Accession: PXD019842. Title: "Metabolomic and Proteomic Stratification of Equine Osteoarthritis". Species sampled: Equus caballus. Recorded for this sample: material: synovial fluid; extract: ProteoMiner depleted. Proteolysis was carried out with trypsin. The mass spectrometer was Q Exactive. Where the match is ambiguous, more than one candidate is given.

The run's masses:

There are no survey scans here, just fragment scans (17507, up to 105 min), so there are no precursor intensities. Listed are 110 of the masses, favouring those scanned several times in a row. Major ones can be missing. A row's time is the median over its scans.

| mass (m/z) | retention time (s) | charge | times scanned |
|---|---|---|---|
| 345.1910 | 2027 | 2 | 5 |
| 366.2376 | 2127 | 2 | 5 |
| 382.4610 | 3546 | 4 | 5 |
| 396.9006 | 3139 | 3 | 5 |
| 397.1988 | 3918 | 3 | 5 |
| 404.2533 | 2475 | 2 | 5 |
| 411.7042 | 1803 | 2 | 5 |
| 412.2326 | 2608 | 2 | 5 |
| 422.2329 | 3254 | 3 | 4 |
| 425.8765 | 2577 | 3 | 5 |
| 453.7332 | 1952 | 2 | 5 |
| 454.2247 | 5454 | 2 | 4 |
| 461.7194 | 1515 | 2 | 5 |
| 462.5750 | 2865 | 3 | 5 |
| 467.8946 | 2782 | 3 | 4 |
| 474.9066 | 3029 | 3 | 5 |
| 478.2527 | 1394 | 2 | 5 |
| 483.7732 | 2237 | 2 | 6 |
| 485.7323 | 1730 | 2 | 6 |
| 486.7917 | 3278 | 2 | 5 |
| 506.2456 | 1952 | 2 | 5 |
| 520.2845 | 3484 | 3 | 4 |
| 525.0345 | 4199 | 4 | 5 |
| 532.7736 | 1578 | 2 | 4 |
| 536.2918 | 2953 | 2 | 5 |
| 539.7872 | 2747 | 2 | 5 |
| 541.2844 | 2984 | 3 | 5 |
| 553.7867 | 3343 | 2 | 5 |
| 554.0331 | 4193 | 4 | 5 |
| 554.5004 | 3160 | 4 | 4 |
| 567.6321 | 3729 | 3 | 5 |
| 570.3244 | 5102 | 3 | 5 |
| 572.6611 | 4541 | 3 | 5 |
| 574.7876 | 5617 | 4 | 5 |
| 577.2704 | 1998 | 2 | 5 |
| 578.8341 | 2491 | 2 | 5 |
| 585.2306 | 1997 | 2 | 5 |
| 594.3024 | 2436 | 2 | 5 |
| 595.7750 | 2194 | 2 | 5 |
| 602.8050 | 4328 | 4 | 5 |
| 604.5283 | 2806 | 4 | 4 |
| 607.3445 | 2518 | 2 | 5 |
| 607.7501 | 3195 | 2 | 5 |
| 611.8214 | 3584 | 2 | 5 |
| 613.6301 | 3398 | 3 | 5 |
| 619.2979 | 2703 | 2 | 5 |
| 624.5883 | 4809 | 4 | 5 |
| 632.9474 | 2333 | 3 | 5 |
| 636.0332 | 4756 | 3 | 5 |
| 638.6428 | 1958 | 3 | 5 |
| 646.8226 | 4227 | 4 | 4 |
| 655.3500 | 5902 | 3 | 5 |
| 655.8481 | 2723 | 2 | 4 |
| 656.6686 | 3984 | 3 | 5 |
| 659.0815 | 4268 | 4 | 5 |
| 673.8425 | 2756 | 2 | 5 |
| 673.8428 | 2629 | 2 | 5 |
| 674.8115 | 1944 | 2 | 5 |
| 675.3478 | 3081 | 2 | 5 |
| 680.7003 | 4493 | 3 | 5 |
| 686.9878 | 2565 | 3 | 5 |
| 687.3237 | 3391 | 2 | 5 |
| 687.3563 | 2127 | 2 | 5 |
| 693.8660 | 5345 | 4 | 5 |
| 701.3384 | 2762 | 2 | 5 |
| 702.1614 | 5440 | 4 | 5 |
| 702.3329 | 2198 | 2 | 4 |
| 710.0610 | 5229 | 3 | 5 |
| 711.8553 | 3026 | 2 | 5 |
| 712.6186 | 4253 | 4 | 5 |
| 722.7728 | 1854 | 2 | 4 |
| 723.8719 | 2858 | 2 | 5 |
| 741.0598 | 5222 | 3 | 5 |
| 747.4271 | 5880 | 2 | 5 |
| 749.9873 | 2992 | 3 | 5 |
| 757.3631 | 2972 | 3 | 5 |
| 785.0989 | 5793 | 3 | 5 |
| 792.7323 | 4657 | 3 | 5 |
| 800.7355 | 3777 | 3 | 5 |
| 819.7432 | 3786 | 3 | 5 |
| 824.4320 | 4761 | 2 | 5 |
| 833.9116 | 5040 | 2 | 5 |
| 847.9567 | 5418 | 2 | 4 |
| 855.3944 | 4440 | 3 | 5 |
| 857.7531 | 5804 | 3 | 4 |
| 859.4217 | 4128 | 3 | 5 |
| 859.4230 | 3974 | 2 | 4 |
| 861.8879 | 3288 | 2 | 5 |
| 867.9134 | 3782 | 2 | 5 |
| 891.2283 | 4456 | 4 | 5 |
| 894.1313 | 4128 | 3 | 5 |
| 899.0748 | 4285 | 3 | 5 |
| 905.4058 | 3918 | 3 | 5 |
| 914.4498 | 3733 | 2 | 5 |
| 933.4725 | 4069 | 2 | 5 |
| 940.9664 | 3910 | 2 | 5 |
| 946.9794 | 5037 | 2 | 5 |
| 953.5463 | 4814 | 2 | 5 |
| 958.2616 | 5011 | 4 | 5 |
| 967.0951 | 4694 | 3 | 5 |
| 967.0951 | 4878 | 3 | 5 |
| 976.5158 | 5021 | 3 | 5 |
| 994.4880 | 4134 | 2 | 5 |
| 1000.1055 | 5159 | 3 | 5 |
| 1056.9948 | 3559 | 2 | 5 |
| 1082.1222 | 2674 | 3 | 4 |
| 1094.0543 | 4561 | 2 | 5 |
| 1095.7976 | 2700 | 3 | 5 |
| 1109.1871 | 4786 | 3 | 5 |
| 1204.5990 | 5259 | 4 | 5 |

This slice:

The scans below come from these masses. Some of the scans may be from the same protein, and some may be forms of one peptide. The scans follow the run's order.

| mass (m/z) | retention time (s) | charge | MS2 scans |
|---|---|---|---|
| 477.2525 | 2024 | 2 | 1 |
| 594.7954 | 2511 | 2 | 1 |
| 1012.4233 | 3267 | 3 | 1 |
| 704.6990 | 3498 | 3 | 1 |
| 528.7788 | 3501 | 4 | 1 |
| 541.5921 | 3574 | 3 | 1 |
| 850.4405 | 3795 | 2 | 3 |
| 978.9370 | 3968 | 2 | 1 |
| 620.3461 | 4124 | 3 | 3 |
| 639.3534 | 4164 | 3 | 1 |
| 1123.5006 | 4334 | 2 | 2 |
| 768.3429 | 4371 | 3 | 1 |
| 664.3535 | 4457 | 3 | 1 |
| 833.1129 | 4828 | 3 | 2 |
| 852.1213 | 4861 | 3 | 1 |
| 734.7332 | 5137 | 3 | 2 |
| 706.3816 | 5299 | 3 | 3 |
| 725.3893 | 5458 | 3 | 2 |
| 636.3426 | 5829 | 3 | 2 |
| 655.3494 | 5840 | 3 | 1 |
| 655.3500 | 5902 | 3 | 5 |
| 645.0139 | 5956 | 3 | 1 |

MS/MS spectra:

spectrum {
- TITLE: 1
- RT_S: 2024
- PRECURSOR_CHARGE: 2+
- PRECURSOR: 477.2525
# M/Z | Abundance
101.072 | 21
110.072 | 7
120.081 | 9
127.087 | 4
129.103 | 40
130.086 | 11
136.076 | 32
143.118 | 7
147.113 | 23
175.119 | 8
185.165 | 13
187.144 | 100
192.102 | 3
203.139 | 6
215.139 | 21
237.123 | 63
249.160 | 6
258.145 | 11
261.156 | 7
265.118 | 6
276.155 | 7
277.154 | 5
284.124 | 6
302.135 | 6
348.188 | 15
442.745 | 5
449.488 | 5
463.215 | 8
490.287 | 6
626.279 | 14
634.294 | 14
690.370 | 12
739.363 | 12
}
Fragment annotation:
  147.113 y1
  261.156 y2
  463.215 y4
  626.279 y5
  739.363 y6
  215.139 b2
  129.103 y1-H2O
  130.086 y1-NH3
  187.144 a2
  249.160 int(IY-CO)
  277.154 int(IY)
  136.076 immonium Y
ID: TLIYSN[Deamidated]NK
Probability: 0.85
Alternative assignments: TLIYSNN[Deamidated]K (0.10)

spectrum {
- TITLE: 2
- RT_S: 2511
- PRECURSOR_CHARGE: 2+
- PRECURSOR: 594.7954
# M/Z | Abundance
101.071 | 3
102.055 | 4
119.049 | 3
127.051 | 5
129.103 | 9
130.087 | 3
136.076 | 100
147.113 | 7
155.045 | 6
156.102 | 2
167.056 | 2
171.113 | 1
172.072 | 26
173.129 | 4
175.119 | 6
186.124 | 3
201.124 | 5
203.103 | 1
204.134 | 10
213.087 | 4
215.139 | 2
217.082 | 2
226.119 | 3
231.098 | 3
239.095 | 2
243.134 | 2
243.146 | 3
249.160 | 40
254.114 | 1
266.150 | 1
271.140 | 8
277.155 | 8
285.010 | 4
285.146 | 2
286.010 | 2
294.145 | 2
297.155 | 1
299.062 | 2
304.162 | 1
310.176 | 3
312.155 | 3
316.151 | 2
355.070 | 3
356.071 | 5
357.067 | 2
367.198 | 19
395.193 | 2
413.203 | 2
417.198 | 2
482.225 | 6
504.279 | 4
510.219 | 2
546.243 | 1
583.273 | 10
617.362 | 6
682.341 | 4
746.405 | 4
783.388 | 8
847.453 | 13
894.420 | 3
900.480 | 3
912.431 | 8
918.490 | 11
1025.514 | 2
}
Fragment annotation:
  147.113 y1
  204.134 y2
  367.198 y3
  482.225 y4
  583.273 y5
  682.341 y6
  783.388 y7
  912.431 y8
  1025.514 y9
  277.155 b2
  129.103 y1-H2O
  130.087 y1-NH3
  186.124 y2-H2O
  894.420 y8-H2O
  249.160 a2
  173.129 int(TV-CO)
  201.124 int(TV)
  203.103 int(Q[Deamidated]T-CO)
  213.087 int(Q[Deamidated]T-H2O)
  215.139 int(LQ[Deamidated]-CO)
  217.082 int(TD)
  231.098 int(Q[Deamidated]T)
  243.134 int(LQ[Deamidated])
  316.151 int(VTD)
  417.198 int(TVTD)
  136.076 immonium Y
ID: YLQ[Deamidated]TVTDYGK
Probability: 0.99

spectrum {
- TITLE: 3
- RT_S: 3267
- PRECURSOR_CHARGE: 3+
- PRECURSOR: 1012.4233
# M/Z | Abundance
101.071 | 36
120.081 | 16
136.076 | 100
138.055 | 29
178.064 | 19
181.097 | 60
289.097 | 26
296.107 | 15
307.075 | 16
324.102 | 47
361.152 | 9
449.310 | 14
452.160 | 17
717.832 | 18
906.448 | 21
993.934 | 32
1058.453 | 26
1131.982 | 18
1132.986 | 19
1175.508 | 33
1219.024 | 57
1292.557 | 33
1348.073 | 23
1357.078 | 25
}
Fragment annotation:
  906.448 y7
  717.832 y11++
  993.934 y15++
  1058.453 y16++
  1131.982 y17++
  1175.508 y18++
  1219.024 y19++
  1292.557 y20++
  324.102 b2
  452.160 b3
  1348.073 y21-NH3++
  296.107 a2
  289.097 int(C[Carbamidomethyl]Q)
  101.071 immonium Q
  120.081 immonium F
  136.076 immonium Y
ID: YC[Carbamidomethyl]QFSSFEYTC[Carbamidomethyl]QPC[Carbamidomethyl]RDQQTLC[Carbamidomethyl]TR
Probability: 0.90

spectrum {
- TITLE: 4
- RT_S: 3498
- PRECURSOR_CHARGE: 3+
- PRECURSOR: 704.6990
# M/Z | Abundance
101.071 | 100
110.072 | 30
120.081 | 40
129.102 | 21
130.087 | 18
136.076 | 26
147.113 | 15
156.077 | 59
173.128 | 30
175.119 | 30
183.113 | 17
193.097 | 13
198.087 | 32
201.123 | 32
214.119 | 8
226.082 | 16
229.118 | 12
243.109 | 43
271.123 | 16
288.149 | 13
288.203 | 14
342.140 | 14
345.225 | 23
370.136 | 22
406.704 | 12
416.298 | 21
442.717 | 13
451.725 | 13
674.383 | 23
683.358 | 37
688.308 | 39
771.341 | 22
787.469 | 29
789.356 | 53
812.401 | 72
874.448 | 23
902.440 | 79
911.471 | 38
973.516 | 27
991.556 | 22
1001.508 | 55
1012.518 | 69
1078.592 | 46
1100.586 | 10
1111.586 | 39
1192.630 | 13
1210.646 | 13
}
Fragment annotation:
  175.119 y1
  288.203 y2
  345.225 y3
  683.358 y6
  812.401 y7
  406.704 y7++
  911.471 y8
  1012.518 y9
  1111.586 y10
  1210.646 y11
  288.149 b2
  688.308 b6
  789.356 b7
  902.440 b8
  451.725 b8++
  1001.508 b9
  1100.586 b10
  271.123 b2-NH3
  771.341 b7-H2O
  442.717 b8-H2O++
  874.448 a8
  973.516 a9
  173.128 int(VT-CO)
  183.113 int(VT-H2O)
  201.123 int(VT)
  229.118 int(VE)
  110.072 immonium H
ID: MRPSTDTLVVTVENSHGLR
Probability: 0.99

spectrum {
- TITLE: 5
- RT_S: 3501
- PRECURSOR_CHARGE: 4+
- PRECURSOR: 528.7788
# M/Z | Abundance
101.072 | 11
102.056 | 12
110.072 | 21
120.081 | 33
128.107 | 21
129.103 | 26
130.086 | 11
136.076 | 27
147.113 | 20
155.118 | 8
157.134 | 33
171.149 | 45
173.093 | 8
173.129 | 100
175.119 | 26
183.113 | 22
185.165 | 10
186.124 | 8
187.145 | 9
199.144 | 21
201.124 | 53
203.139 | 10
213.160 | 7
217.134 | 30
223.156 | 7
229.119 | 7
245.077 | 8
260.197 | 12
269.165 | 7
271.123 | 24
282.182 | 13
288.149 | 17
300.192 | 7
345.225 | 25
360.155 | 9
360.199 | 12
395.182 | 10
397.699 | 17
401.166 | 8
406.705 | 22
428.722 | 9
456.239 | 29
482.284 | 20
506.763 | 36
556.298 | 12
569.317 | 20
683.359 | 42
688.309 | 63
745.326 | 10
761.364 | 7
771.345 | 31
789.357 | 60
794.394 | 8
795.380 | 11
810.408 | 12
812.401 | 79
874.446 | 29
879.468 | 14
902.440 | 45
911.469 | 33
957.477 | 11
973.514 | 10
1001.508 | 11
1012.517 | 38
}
Same neutral mass as scan 4, at another charge and at about the same time. Recurring here: scan 4's b9, y1, y3, y6, y7, y7++, y8 and y9.
Fragment annotation:
  175.119 y1
  345.225 y3
  482.284 y4
  569.317 y5
  683.359 y6
  812.401 y7
  406.705 y7++
  911.469 y8
  456.239 y8++
  1012.517 y9
  506.763 y9++
  556.298 y10++
  288.149 b2
  688.309 b6
  789.357 b7
  395.182 b7++
  902.440 b8
  1001.508 b9
  794.394 y7-H2O
  795.380 y7-NH3
  397.699 y7-H2O++
  271.123 b2-NH3
  771.345 b7-H2O
  761.364 a7
  874.446 a8
  973.514 a9
  171.149 int(VV-CO)
  173.129 int(VT-CO)
  183.113 int(VT-H2O)
  185.165 int(LV-CO)
  199.144 int(VV)
  201.124 int(VT)
  213.160 int(LV)
  229.119 int(VE)
  282.182 int(VVT-H2O)
  300.192 int(VVT)
  401.166 int(PSTD)
  102.056 immonium E
  110.072 immonium H
ID: MRPSTDTLVVTVENSHGLR
Probability: 0.99

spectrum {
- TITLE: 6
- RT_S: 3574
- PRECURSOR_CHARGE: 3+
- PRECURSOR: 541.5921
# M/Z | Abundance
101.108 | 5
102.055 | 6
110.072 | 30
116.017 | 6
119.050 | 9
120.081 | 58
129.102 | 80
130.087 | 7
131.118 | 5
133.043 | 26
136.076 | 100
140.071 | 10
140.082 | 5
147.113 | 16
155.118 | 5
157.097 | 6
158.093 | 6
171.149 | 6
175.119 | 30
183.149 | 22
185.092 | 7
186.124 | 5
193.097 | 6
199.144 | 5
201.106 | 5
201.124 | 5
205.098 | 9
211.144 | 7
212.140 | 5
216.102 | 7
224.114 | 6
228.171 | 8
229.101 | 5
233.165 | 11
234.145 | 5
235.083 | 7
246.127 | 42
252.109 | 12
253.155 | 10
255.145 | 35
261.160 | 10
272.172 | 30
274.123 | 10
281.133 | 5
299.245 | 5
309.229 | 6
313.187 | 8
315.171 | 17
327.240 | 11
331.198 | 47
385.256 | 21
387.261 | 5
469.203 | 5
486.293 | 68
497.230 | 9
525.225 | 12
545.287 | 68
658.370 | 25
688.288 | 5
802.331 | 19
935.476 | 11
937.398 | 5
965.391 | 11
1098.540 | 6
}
Fragment annotation:
  175.119 y1
  272.172 y2
  385.256 y3
  545.287 y4
  658.370 y5
  935.476 y8
  1098.540 y9
  274.123 b2
  525.225 b4
  688.288 b5
  802.331 b7
  965.391 b8
  158.093 y1-NH3
  255.145 y2-NH3
  133.043 a1
  246.127 a2
  497.230 a4
  937.398 a8
  183.149 int(LP-CO)
  211.144 int(LP)
  224.114 int(NH-CO)
  252.109 int(NH)
  110.072 immonium H
  136.076 immonium Y
ID: C[Carbamidomethyl]INHYGGYLC[Carbamidomethyl]LPR
Probability: 0.99

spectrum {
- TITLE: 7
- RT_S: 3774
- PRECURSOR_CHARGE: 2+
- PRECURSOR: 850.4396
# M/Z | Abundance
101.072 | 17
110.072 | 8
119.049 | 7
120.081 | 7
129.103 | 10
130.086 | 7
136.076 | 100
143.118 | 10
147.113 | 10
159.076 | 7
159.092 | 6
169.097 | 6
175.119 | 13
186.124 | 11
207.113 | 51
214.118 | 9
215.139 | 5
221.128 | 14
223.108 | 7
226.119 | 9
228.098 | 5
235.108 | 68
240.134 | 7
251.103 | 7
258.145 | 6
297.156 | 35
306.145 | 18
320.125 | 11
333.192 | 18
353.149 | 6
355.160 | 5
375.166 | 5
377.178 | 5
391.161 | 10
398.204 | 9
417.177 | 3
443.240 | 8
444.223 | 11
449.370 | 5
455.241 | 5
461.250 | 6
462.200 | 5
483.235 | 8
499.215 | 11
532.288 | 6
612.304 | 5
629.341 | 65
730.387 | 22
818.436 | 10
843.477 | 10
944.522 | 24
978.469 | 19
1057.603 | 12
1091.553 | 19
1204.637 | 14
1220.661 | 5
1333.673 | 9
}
Fragment annotation:
  147.113 y1
  333.192 y2
  461.250 y3
  532.288 y4
  629.341 y5
  730.387 y6
  843.477 y7
  944.522 y8
  1057.603 y9
  1220.661 y10
  235.108 b2
  306.145 b3
  129.103 y1-H2O
  130.086 y1-NH3
  443.240 y3-H2O
  444.223 y3-NH3
  375.166 b4-H2O
  462.200 b5-H2O
  207.113 a2
  159.076 int(AS)
  169.097 int(PA)
  215.139 int(LT)
  223.108 int(SY-CO)
  251.103 int(SY)
  297.156 int(PAQ)
  398.204 int(TPAQ)
  483.235 int(PAQW)
  101.072 immonium Q
  136.076 immonium Y
  159.092 immonium W
ID: YAASSYLTLTPAQWK
Probability: 0.99

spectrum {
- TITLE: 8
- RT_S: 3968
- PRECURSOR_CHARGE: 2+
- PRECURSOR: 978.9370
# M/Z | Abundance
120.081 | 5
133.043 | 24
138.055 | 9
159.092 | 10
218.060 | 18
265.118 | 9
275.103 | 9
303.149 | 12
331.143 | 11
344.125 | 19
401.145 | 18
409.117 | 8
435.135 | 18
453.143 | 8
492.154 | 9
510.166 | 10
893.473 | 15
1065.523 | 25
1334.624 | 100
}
Fragment annotation:
  893.473 y7
  1065.523 y9
  1334.624 y12
  453.143 b3
  510.166 b4
  275.103 b2-H2O
  435.135 b3-H2O
  492.154 b4-H2O
  265.118 a2
  218.060 int(C[Carbamidomethyl]G)
  331.143 int(C[Carbamidomethyl]GI)
  120.081 immonium F
  133.043 immonium C(cam)
ID: EYC[Carbamidomethyl]GIPGDGDEELLRFS
Probability: 0.90

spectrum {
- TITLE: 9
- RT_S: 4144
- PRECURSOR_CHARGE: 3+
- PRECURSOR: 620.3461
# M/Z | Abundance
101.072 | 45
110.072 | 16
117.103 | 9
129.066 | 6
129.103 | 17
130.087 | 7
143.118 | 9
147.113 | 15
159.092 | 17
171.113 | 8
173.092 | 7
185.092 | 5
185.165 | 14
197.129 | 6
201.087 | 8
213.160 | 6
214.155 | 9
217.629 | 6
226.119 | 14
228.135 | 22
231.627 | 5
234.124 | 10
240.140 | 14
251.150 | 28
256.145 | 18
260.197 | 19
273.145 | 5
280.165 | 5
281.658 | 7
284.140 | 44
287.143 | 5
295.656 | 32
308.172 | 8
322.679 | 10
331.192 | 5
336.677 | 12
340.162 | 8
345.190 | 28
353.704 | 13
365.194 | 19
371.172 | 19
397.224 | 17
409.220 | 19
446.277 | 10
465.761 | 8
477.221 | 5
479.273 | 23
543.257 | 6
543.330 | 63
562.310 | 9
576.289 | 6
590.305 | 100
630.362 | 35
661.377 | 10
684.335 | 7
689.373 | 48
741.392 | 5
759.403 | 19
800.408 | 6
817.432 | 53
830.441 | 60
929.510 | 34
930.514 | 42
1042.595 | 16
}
Fragment annotation:
  147.113 y1
  260.197 y2
  446.277 y3
  543.330 y4
  630.362 y5
  759.403 y6
  830.441 y7
  929.510 y8
  1042.595 y9
  251.150 b2
  308.172 b3
  365.194 b4
  231.627 b5++
  590.305 b6
  295.656 b6++
  689.373 b7
  345.190 b7++
  817.432 b8
  409.220 b8++
  930.514 b9
  465.761 b9++
  129.103 y1-H2O
  130.087 y1-NH3
  741.392 y6-H2O
  287.143 b6-NH3++
  336.677 b7-NH3++
  562.310 a6
  661.377 a7
  143.118 int(VA-CO)
  171.113 int(VA)
  173.092 int(AE-CO)
  185.092 int(SP)
  185.165 int(LV-CO)
  201.087 int(AE)
  213.160 int(LV)
  226.119 int(PQ)
  228.135 int(QV)
  256.145 int(PW-CO)
  284.140 int(PW)
  340.162 int(GGPQ)
  371.172 int(SPW)
  397.224 int(PWL)
  101.072 immonium Q
  110.072 immonium H
  159.092 immonium W
ID: LHGGPQVQLVAESPWLK
Probability: 0.99

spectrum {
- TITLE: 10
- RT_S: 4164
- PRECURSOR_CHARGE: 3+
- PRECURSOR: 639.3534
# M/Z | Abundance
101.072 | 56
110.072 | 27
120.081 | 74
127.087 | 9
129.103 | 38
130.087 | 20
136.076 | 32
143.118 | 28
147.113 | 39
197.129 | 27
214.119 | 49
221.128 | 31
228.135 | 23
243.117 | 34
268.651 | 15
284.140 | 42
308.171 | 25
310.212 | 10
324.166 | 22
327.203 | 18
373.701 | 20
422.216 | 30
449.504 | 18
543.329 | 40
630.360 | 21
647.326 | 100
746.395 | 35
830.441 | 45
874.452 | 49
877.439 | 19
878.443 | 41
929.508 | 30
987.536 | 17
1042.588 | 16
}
Against scan 9, the neutral mass is about 57.02 Da heavier. Recurring here: scan 9's y1, y4, y5, y7, y8 and y9. Moved by the same mass, divided by the ion's charge: that scan's b2 to 308.171, b4 to 422.216, b6 to 647.326, b6++ to 324.166, b7 to 746.395.
Fragment annotation:
  147.113 y1
  543.329 y4
  630.360 y5
  830.441 y7
  929.508 y8
  1042.588 y9
  308.171 b2
  422.216 b4
  647.326 b6
  324.166 b6++
  746.395 b7
  373.701 b7++
  874.452 b8
  987.536 b9
  129.103 y1-H2O
  130.087 y1-NH3
  143.118 a1
  228.135 int(QV)
  284.140 int(PW)
  101.072 immonium Q
  110.072 immonium H
ID: [Carbamidomethyl]-LHGGPQVQLVAESPWLK
Probability: 0.55
Alternative assignments: LH[Carbamidomethyl]GGPQVQLVAESPWLK (0.20); anything else (0.25)

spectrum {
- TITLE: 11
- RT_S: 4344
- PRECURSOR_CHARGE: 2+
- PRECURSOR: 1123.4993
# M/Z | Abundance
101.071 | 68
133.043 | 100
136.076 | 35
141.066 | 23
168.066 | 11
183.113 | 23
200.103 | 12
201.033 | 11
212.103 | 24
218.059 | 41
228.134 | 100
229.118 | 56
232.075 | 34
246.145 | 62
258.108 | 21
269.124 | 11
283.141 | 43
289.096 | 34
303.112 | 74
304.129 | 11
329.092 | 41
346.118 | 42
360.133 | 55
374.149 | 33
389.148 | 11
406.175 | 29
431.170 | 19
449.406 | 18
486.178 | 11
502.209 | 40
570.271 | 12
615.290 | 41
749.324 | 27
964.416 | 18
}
Fragment annotation:
  246.145 y2
  406.175 y3
  749.324 y7
  303.112 b3
  374.149 b4
  502.209 b5
  615.290 b6
  964.416 b9
  228.134 y2-H2O
  229.118 y2-NH3
  389.148 y3-NH3
  346.118 int(QGC[Carbamidomethyl])
  360.133 int(C[Carbamidomethyl]AQ)
  431.170 int(AC[Carbamidomethyl]AQ)
  101.071 immonium Q
  133.043 immonium C(cam)
  136.076 immonium Y
ID: AAC[Carbamidomethyl]AQLSDFLQEYGTQGC[Carbamidomethyl]QV
Probability: 0.90

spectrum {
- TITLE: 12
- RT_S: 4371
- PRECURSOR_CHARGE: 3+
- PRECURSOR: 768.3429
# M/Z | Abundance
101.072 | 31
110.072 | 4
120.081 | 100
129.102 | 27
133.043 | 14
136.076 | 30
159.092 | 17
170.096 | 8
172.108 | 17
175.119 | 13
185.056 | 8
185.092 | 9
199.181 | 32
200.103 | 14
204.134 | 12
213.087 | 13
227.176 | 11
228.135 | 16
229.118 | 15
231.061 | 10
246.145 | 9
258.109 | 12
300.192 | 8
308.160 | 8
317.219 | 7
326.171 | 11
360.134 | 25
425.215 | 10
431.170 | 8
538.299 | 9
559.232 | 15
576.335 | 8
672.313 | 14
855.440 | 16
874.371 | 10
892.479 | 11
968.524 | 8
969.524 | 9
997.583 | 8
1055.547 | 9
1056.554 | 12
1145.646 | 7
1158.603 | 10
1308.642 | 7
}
Fragment annotation:
  246.145 y2
  200.103 b2
  360.134 b3
  431.170 b4
  559.232 b5
  672.313 b6
  874.371 b8
  228.135 y2-H2O
  229.118 y2-NH3
  101.072 a1
  172.108 a2
  258.109 int(QE)
  120.081 immonium F
  133.043 immonium C(cam)
  136.076 immonium Y
ID: [Carbamidomethyl]-AAC[Carbamidomethyl]AQLSDFLQEYGTQGC[Carbamidomethyl]QV
Probability: 0.40
Alternative assignments: anything else (0.60)

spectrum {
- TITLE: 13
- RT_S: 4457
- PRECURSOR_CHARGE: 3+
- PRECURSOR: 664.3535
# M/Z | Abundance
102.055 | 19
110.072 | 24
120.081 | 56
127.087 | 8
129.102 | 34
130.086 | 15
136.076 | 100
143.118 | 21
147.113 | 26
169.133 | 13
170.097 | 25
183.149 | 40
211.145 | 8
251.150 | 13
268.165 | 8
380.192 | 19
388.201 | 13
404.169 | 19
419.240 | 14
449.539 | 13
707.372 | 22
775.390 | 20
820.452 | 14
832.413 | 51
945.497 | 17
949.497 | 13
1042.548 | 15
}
Fragment annotation:
  419.240 y3
  775.390 y6
  388.201 y6++
  832.413 y7
  945.497 y8
  1042.548 y9
  251.150 b2
  380.192 b3
  707.372 b6
  820.452 b7
  949.497 b8
  183.149 int(PL-CO)
  211.145 int(PL)
  268.165 int(PLG)
  102.055 immonium E
  110.072 immonium H
  120.081 immonium F
ID: IHEVLDLEPLGPVC[Carbamidomethyl]PFR
Probability: 0.99

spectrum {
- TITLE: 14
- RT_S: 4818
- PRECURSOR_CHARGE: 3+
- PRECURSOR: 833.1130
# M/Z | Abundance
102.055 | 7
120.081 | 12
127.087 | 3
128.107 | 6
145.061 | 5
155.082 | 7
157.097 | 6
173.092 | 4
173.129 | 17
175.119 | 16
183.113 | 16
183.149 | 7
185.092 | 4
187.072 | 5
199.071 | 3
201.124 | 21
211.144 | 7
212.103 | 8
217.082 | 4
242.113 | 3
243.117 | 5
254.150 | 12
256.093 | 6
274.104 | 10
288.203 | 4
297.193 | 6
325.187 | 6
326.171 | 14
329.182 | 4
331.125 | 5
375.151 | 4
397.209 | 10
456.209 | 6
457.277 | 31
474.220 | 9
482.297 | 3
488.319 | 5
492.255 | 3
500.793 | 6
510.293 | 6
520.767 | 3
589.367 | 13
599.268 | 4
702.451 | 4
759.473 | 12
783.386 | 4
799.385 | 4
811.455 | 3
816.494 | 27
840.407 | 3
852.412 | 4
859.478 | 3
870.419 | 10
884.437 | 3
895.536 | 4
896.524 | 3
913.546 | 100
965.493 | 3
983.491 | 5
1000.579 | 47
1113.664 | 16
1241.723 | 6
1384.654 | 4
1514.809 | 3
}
Fragment annotation:
  175.119 y1
  288.203 y2
  488.319 y4
  589.367 y5
  702.451 y6
  759.473 y7
  816.494 y8
  913.546 y9
  457.277 y9++
  1000.579 y10
  500.793 y10++
  1113.664 y11
  1241.723 y13
  1514.809 y16
  201.124 b2
  474.220 b5
  799.385 b8
  870.419 b9
  1384.654 b15
  895.536 y9-H2O
  896.524 y9-NH3
  183.113 b2-H2O
  254.150 b3-H2O
  456.209 b5-H2O
  852.412 b9-H2O
  965.493 b10-H2O
  173.129 a2
  127.087 int(PG-CO)
  145.061 int(GS)
  155.082 int(PG)
  157.097 int(SP-CO)
  173.092 int(TA)
  183.149 int(PL-CO)
  185.092 int(SP)
  187.072 int(DA)
  199.071 int(SE-H2O)
  211.144 int(PL)
  212.103 int(PGG)
  217.082 int(SE)
  242.113 int(SPG)
  256.093 int(ASD-H2O)
  274.104 int(ASD)
  325.187 int(PGGL)
  326.171 int(DPL)
  329.182 int(ALGS)
  331.125 int(GSEG)
  375.151 int(TASD)
  397.209 int(PLDA)
  510.293 int(PLDAL)
  102.055 immonium E
ID: VTASDPLDALGSEGALSPGGLTSLLR
Probability: 0.99

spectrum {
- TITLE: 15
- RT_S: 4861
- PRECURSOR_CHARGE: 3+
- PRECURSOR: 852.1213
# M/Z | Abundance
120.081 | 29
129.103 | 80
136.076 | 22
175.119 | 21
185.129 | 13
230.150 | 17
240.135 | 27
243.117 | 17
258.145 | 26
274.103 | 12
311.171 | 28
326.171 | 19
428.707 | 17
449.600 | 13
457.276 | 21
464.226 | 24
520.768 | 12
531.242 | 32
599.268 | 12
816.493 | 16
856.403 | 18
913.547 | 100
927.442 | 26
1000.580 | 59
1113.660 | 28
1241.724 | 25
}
Fragment annotation:
  175.119 y1
  816.493 y8
  913.547 y9
  457.276 y9++
  1000.580 y10
  1113.660 y11
  1241.724 y13
  258.145 b2
  531.242 b5
  856.403 b8
  927.442 b9
  240.135 b2-H2O
  311.171 b3-H2O
  129.103 a1
  230.150 a2
  185.129 int(AL)
  274.103 int(ASD)
  326.171 int(DPL)
ID: [Carbamidomethyl]-VTASDPLDALGSEGALSPGGLTSLLR
Probability: 0.35
Alternative assignments: anything else (0.65)

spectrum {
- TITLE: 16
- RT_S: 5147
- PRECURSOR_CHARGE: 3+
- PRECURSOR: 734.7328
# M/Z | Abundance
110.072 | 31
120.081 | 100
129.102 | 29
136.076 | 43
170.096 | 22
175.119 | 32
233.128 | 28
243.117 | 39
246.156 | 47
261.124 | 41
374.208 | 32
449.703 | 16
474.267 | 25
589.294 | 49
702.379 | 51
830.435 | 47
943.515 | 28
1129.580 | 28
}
Fragment annotation:
  175.119 y1
  246.156 y2
  474.267 y4
  589.294 y5
  702.379 y6
  830.435 y7
  943.515 y8
  1129.580 y10
  261.124 b2
  374.208 b3
  233.128 a2
  120.081 immonium F
  136.076 immonium Y
ID: PYILTAPGFLGEIQLDVEAR
Probability: 0.99

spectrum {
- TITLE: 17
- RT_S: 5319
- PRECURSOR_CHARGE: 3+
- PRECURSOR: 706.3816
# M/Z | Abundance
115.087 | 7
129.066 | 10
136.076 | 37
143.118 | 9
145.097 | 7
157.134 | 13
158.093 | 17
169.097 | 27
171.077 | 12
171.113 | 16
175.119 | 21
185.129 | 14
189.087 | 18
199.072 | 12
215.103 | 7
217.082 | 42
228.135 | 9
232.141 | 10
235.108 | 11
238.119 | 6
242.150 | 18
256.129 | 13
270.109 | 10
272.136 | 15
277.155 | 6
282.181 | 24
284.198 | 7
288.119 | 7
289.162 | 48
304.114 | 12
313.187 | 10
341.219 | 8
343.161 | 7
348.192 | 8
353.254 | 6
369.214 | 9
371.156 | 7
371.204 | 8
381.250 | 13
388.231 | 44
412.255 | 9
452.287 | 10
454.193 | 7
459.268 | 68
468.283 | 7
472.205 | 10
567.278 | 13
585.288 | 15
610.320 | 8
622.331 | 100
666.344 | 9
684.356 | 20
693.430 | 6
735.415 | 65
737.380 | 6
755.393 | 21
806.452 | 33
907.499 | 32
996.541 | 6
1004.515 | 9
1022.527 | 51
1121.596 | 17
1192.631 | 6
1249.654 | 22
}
Fragment annotation:
  175.119 y1
  232.141 y2
  289.162 y3
  388.231 y4
  459.268 y5
  622.331 y6
  735.415 y7
  806.452 y8
  907.499 y9
  1022.527 y10
  1121.596 y11
  1192.631 y12
  1249.654 y13
  217.082 b2
  304.114 b3
  472.205 b5
  585.288 b6
  684.356 b7
  755.393 b8
  996.541 b11
  158.093 y1-NH3
  272.136 y3-NH3
  371.204 y4-NH3
  1004.515 y10-H2O
  199.072 b2-H2O
  454.193 b5-H2O
  567.278 b6-H2O
  666.344 b7-H2O
  737.380 b8-H2O
  189.087 a2
  129.066 int(GA)
  143.118 int(VA-CO)
  157.134 int(AL-CO)
  169.097 int(PA)
  171.113 int(VA)
  185.129 int(AL)
  215.103 int(VD)
  228.135 int(GAV)
  235.108 int(YA)
  238.119 int(SPA-H2O)
  242.150 int(ALG)
  256.129 int(SPA)
  270.109 int(DTA-H2O)
  277.155 int(LY)
  282.181 int(PAL)
  284.198 int(ALV)
  288.119 int(DTA)
  313.187 int(ALGA)
  341.219 int(VALG)
  343.161 int(GAVD)
  348.192 int(ALY)
  369.214 int(SPAL)
  371.156 int(DSPA)
  381.250 int(PALV)
  452.287 int(PALVA)
  136.076 immonium Y
ID: TDSPALVALGAVDTALYAVGGR
Probability: 0.99

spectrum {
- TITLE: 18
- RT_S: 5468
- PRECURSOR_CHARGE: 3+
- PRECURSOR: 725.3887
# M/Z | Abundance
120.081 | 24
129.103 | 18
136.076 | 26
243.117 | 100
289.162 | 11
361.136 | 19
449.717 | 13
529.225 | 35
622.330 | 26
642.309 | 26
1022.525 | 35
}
Fragment annotation:
  289.162 y3
  622.330 y6
  1022.525 y10
  361.136 b3
  529.225 b5
  642.309 b6
  136.076 immonium Y
ID: [Carbamidomethyl]-TDSPALVALGAVDTALYAVGGR
Probability: 0.35
Alternative assignments: anything else (0.65)

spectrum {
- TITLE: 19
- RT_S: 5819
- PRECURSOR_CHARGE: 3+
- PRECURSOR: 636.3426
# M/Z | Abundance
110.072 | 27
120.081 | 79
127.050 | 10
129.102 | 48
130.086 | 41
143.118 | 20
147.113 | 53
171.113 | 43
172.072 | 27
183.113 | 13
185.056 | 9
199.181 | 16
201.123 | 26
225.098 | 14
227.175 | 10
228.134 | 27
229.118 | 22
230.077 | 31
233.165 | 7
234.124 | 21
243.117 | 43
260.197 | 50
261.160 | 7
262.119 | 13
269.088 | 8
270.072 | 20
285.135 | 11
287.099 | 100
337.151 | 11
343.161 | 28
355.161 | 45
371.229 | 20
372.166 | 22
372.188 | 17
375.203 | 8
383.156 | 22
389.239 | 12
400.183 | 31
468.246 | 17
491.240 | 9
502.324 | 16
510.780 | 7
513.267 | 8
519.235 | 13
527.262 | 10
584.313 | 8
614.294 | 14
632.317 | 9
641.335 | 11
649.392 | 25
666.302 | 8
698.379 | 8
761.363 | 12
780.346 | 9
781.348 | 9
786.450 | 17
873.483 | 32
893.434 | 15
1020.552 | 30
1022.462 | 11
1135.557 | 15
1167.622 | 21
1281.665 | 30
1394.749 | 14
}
Fragment annotation:
  147.113 y1
  260.197 y2
  389.239 y3
  502.324 y4
  649.392 y5
  786.450 y6
  873.483 y7
  1020.552 y8
  510.780 y8++
  1167.622 y9
  584.313 y9++
  1281.665 y10
  641.335 y10++
  1394.749 y11
  171.113 b2
  400.183 b4
  513.267 b5
  129.102 y1-H2O
  130.086 y1-NH3
  371.229 y3-H2O
  383.156 b4-NH3
  143.118 a2
  372.188 a4
  172.072 int(GN)
  199.181 int(LL-CO)
  201.123 int(DL-CO)
  225.098 int(SH)
  227.175 int(LL)
  228.134 int(LN)
  229.118 int(DL)
  230.077 int(ND)
  233.165 int(FI-CO)
  234.124 int(NF-CO)
  261.160 int(FI)
  262.119 int(NF)
  285.135 int(HF)
  287.099 int(GND)
  343.161 int(NDL)
  372.166 int(FSH)
  375.203 int(LNF)
  519.235 int(FFSH)
  527.262 int(HFIE)
  110.072 immonium H
  120.081 immonium F
ID: IGNDLLNFFSHFIELK
Probability: 0.99

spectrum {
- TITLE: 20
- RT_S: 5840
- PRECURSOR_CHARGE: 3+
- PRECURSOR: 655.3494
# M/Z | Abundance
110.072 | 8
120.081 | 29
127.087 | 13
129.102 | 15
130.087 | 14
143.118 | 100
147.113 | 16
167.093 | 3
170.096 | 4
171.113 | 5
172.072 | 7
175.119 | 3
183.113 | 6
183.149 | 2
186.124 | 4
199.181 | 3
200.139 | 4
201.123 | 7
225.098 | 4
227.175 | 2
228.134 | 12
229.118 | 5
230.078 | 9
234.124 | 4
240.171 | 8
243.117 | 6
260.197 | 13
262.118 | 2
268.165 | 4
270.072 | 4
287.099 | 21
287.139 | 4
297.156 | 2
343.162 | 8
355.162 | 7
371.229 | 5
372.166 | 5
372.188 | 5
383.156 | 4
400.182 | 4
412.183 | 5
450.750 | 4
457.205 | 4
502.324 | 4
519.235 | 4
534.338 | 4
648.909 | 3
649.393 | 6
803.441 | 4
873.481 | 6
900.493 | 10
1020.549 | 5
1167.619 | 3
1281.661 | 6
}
Compared with scan 19, this peptide measures about 57.02 Da heavier. The peaks in common include scan 19's y1, y2, y4, y5, y7, y8, y9 and y10. Shifted by that mass: that scan's b2 to 228.134, b4 to 457.205.
Fragment annotation:
  147.113 y1
  260.197 y2
  502.324 y4
  649.393 y5
  873.481 y7
  1020.549 y8
  1167.619 y9
  1281.661 y10
  171.113 b1
  228.134 b2
  457.205 b4
  129.102 y1-H2O
  130.087 y1-NH3
  371.229 y3-H2O
  143.118 a1
  200.139 a2
  172.072 int(GN)
  199.181 int(LL-CO)
  201.123 int(DL-CO)
  225.098 int(SH)
  227.175 int(LL)
  229.118 int(DL)
  230.078 int(ND)
  234.124 int(NF-CO)
  262.118 int(NF)
  287.099 int(GND)
  343.162 int(NDL)
  372.166 int(FSH)
  400.182 int(GNDL)
  519.235 int(FFSH)
  110.072 immonium H
  120.081 immonium F
ID: [Carbamidomethyl]-IGNDLLNFFSHFIELK
Probability: 0.85
Alternative assignments: anything else (0.15)

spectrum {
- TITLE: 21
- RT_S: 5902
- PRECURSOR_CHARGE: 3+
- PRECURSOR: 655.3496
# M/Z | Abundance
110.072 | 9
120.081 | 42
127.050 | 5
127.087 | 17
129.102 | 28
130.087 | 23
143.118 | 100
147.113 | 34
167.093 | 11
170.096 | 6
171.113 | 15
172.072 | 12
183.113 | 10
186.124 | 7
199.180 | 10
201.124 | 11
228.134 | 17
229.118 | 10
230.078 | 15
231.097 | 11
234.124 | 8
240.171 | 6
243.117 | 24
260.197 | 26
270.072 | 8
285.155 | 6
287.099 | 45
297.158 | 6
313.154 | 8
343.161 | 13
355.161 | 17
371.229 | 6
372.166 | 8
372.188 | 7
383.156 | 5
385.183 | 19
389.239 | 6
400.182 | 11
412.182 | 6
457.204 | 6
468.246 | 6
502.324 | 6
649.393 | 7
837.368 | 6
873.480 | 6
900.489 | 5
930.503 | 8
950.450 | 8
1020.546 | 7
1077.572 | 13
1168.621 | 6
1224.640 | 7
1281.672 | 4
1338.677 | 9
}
The same precursor as scan 20. A modification may sit on another residue here, which would move the fragments between the two sites. The peaks in common include that scan's y1, y2, y4 and y5.
Fragment annotation:
  147.113 y1
  260.197 y2
  389.239 y3
  502.324 y4
  649.393 y5
  930.503 y7
  1077.572 y8
  1224.640 y9
  1338.677 y10
  171.113 b2
  285.155 b3
  400.182 b4
  129.102 y1-H2O
  130.087 y1-NH3
  371.229 y3-H2O
  383.156 b4-NH3
  143.118 a2
  372.188 a4
  172.072 int(GN)
  201.124 int(DL-CO)
  228.134 int(LN)
  229.118 int(DL)
  230.078 int(ND)
  287.099 int(GND)
  343.161 int(NDL)
  110.072 immonium H
  120.081 immonium F
ID: IGNDLLNFFSH[Carbamidomethyl]FIELK
Probability: 0.70
Alternative assignments: anything else (0.30)

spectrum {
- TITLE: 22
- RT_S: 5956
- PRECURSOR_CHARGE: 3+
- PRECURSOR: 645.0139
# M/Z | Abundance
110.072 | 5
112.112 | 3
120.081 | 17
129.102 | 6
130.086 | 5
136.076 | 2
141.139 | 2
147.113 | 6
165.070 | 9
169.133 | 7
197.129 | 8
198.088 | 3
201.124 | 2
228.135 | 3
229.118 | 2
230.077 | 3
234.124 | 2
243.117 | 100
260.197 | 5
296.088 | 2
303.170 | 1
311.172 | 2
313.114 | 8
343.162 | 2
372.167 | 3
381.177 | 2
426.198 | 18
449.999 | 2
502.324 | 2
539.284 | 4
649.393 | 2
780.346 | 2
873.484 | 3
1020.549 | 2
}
Compared with scan 19, the neutral mass is about 26.01 Da heavier. Shared peaks include scan 19's y1, y2, y4, y5, y7 and y8. Moved by the same mass: scan 19's b2 to 197.129, b4 to 426.198, b5 to 539.284.
Fragment annotation:
  147.113 y1
  260.197 y2
  502.324 y4
  649.393 y5
  873.484 y7
  1020.549 y8
  197.129 b2
  311.172 b3
  426.198 b4
  539.284 b5
  129.102 y1-H2O
  130.086 y1-NH3
  112.112 a1
  169.133 a2
  343.162 int(NDL)
  372.167 int(FSH)
  110.072 immonium H
  120.081 immonium F
ID: [Delta:H(2)C(2)]-IGNDLLNFFSHFIELK
Probability: 0.90

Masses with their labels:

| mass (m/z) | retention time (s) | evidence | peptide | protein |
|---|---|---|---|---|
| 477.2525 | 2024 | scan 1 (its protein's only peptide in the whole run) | TLIYSN[Deamidated]NK (site uncertain) | IGL (rests on one peptide) |
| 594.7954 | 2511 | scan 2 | YLQ[Deamidated]TVTDYGK | APOA2 |
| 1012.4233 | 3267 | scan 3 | YC[Carbamidomethyl]QFSSFEYTC[Carbamidomethyl]QPC[Carbamidomethyl]RDQQTLC[Carbamidomethyl]TR | DKK3 |
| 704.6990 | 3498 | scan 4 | MRPSTDTLVVTVENSHGLR | C4a anaphylatoxin (A0A9L0R7H5) |
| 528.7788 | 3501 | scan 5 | MRPSTDTLVVTVENSHGLR | C4a anaphylatoxin (A0A9L0R7H5) |
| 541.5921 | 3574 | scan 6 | C[Carbamidomethyl]INHYGGYLC[Carbamidomethyl]LPR | EFEMP2 |
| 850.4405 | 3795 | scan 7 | YAASSYLTLTPAQWK | IGL |
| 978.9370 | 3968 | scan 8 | EYC[Carbamidomethyl]GIPGDGDEELLRFS | AMBP |
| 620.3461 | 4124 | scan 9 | LHGGPQVQLVAESPWLK | C4a anaphylatoxin (A0A9L0R7H5) |
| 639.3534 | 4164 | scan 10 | [Carbamidomethyl]-LHGGPQVQLVAESPWLK (uncertain) | C4a anaphylatoxin (A0A9L0R7H5), if the peptide is right |
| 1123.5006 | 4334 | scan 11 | AAC[Carbamidomethyl]AQLSDFLQEYGTQGC[Carbamidomethyl]QV | C4a anaphylatoxin (A0A9L0R7H5) |
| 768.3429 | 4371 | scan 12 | [Carbamidomethyl]-AAC[Carbamidomethyl]AQLSDFLQEYGTQGC[Carbamidomethyl]QV (only a guess) | C4a anaphylatoxin (A0A9L0R7H5), if the peptide is right |
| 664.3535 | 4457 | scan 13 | IHEVLDLEPLGPVC[Carbamidomethyl]PFR | DCN |
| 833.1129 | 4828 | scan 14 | VTASDPLDALGSEGALSPGGLTSLLR | C4a anaphylatoxin (A0A9L0R7H5) |
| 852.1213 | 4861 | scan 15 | [Carbamidomethyl]-VTASDPLDALGSEGALSPGGLTSLLR (only a guess) | C4a anaphylatoxin (A0A9L0R7H5), if the peptide is right |
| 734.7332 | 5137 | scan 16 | PYILTAPGFLGEIQLDVEAR | C4a anaphylatoxin (A0A9L0R7H5) |
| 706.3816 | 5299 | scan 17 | TDSPALVALGAVDTALYAVGGR | C4a anaphylatoxin (A0A9L0R7H5) |
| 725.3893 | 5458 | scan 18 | [Carbamidomethyl]-TDSPALVALGAVDTALYAVGGR (only a guess) | C4a anaphylatoxin (A0A9L0R7H5), if the peptide is right |
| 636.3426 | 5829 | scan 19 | IGNDLLNFFSHFIELK | APOA2 |
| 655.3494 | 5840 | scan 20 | [Carbamidomethyl]-IGNDLLNFFSHFIELK | APOA2 |
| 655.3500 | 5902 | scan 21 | IGNDLLNFFSH[Carbamidomethyl]FIELK (uncertain) | APOA2, if the peptide is right |
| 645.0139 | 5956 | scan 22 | [Delta:H(2)C(2)]-IGNDLLNFFSHFIELK | APOA2 |

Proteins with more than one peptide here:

- Scans 2, 19, 20 and 22: 2 peptides of Apolipoprotein A-II (APOA2, P83704). These scans cover residues 14-23 and 56-71 of its 76 residues. Scan 21 may belong here too.
- Scans 4, 5, 9, 11, 14, 16 and 17: 6 peptides of C4a anaphylatoxin (LOC100059239, A0A9L0R7H5). These scans cover residues 102-118, 167-185, 250-269, 593-614, 980-1005 and 1725-1744 of its 1744 residues. Scans 10, 12, 15 and 18 may belong here too.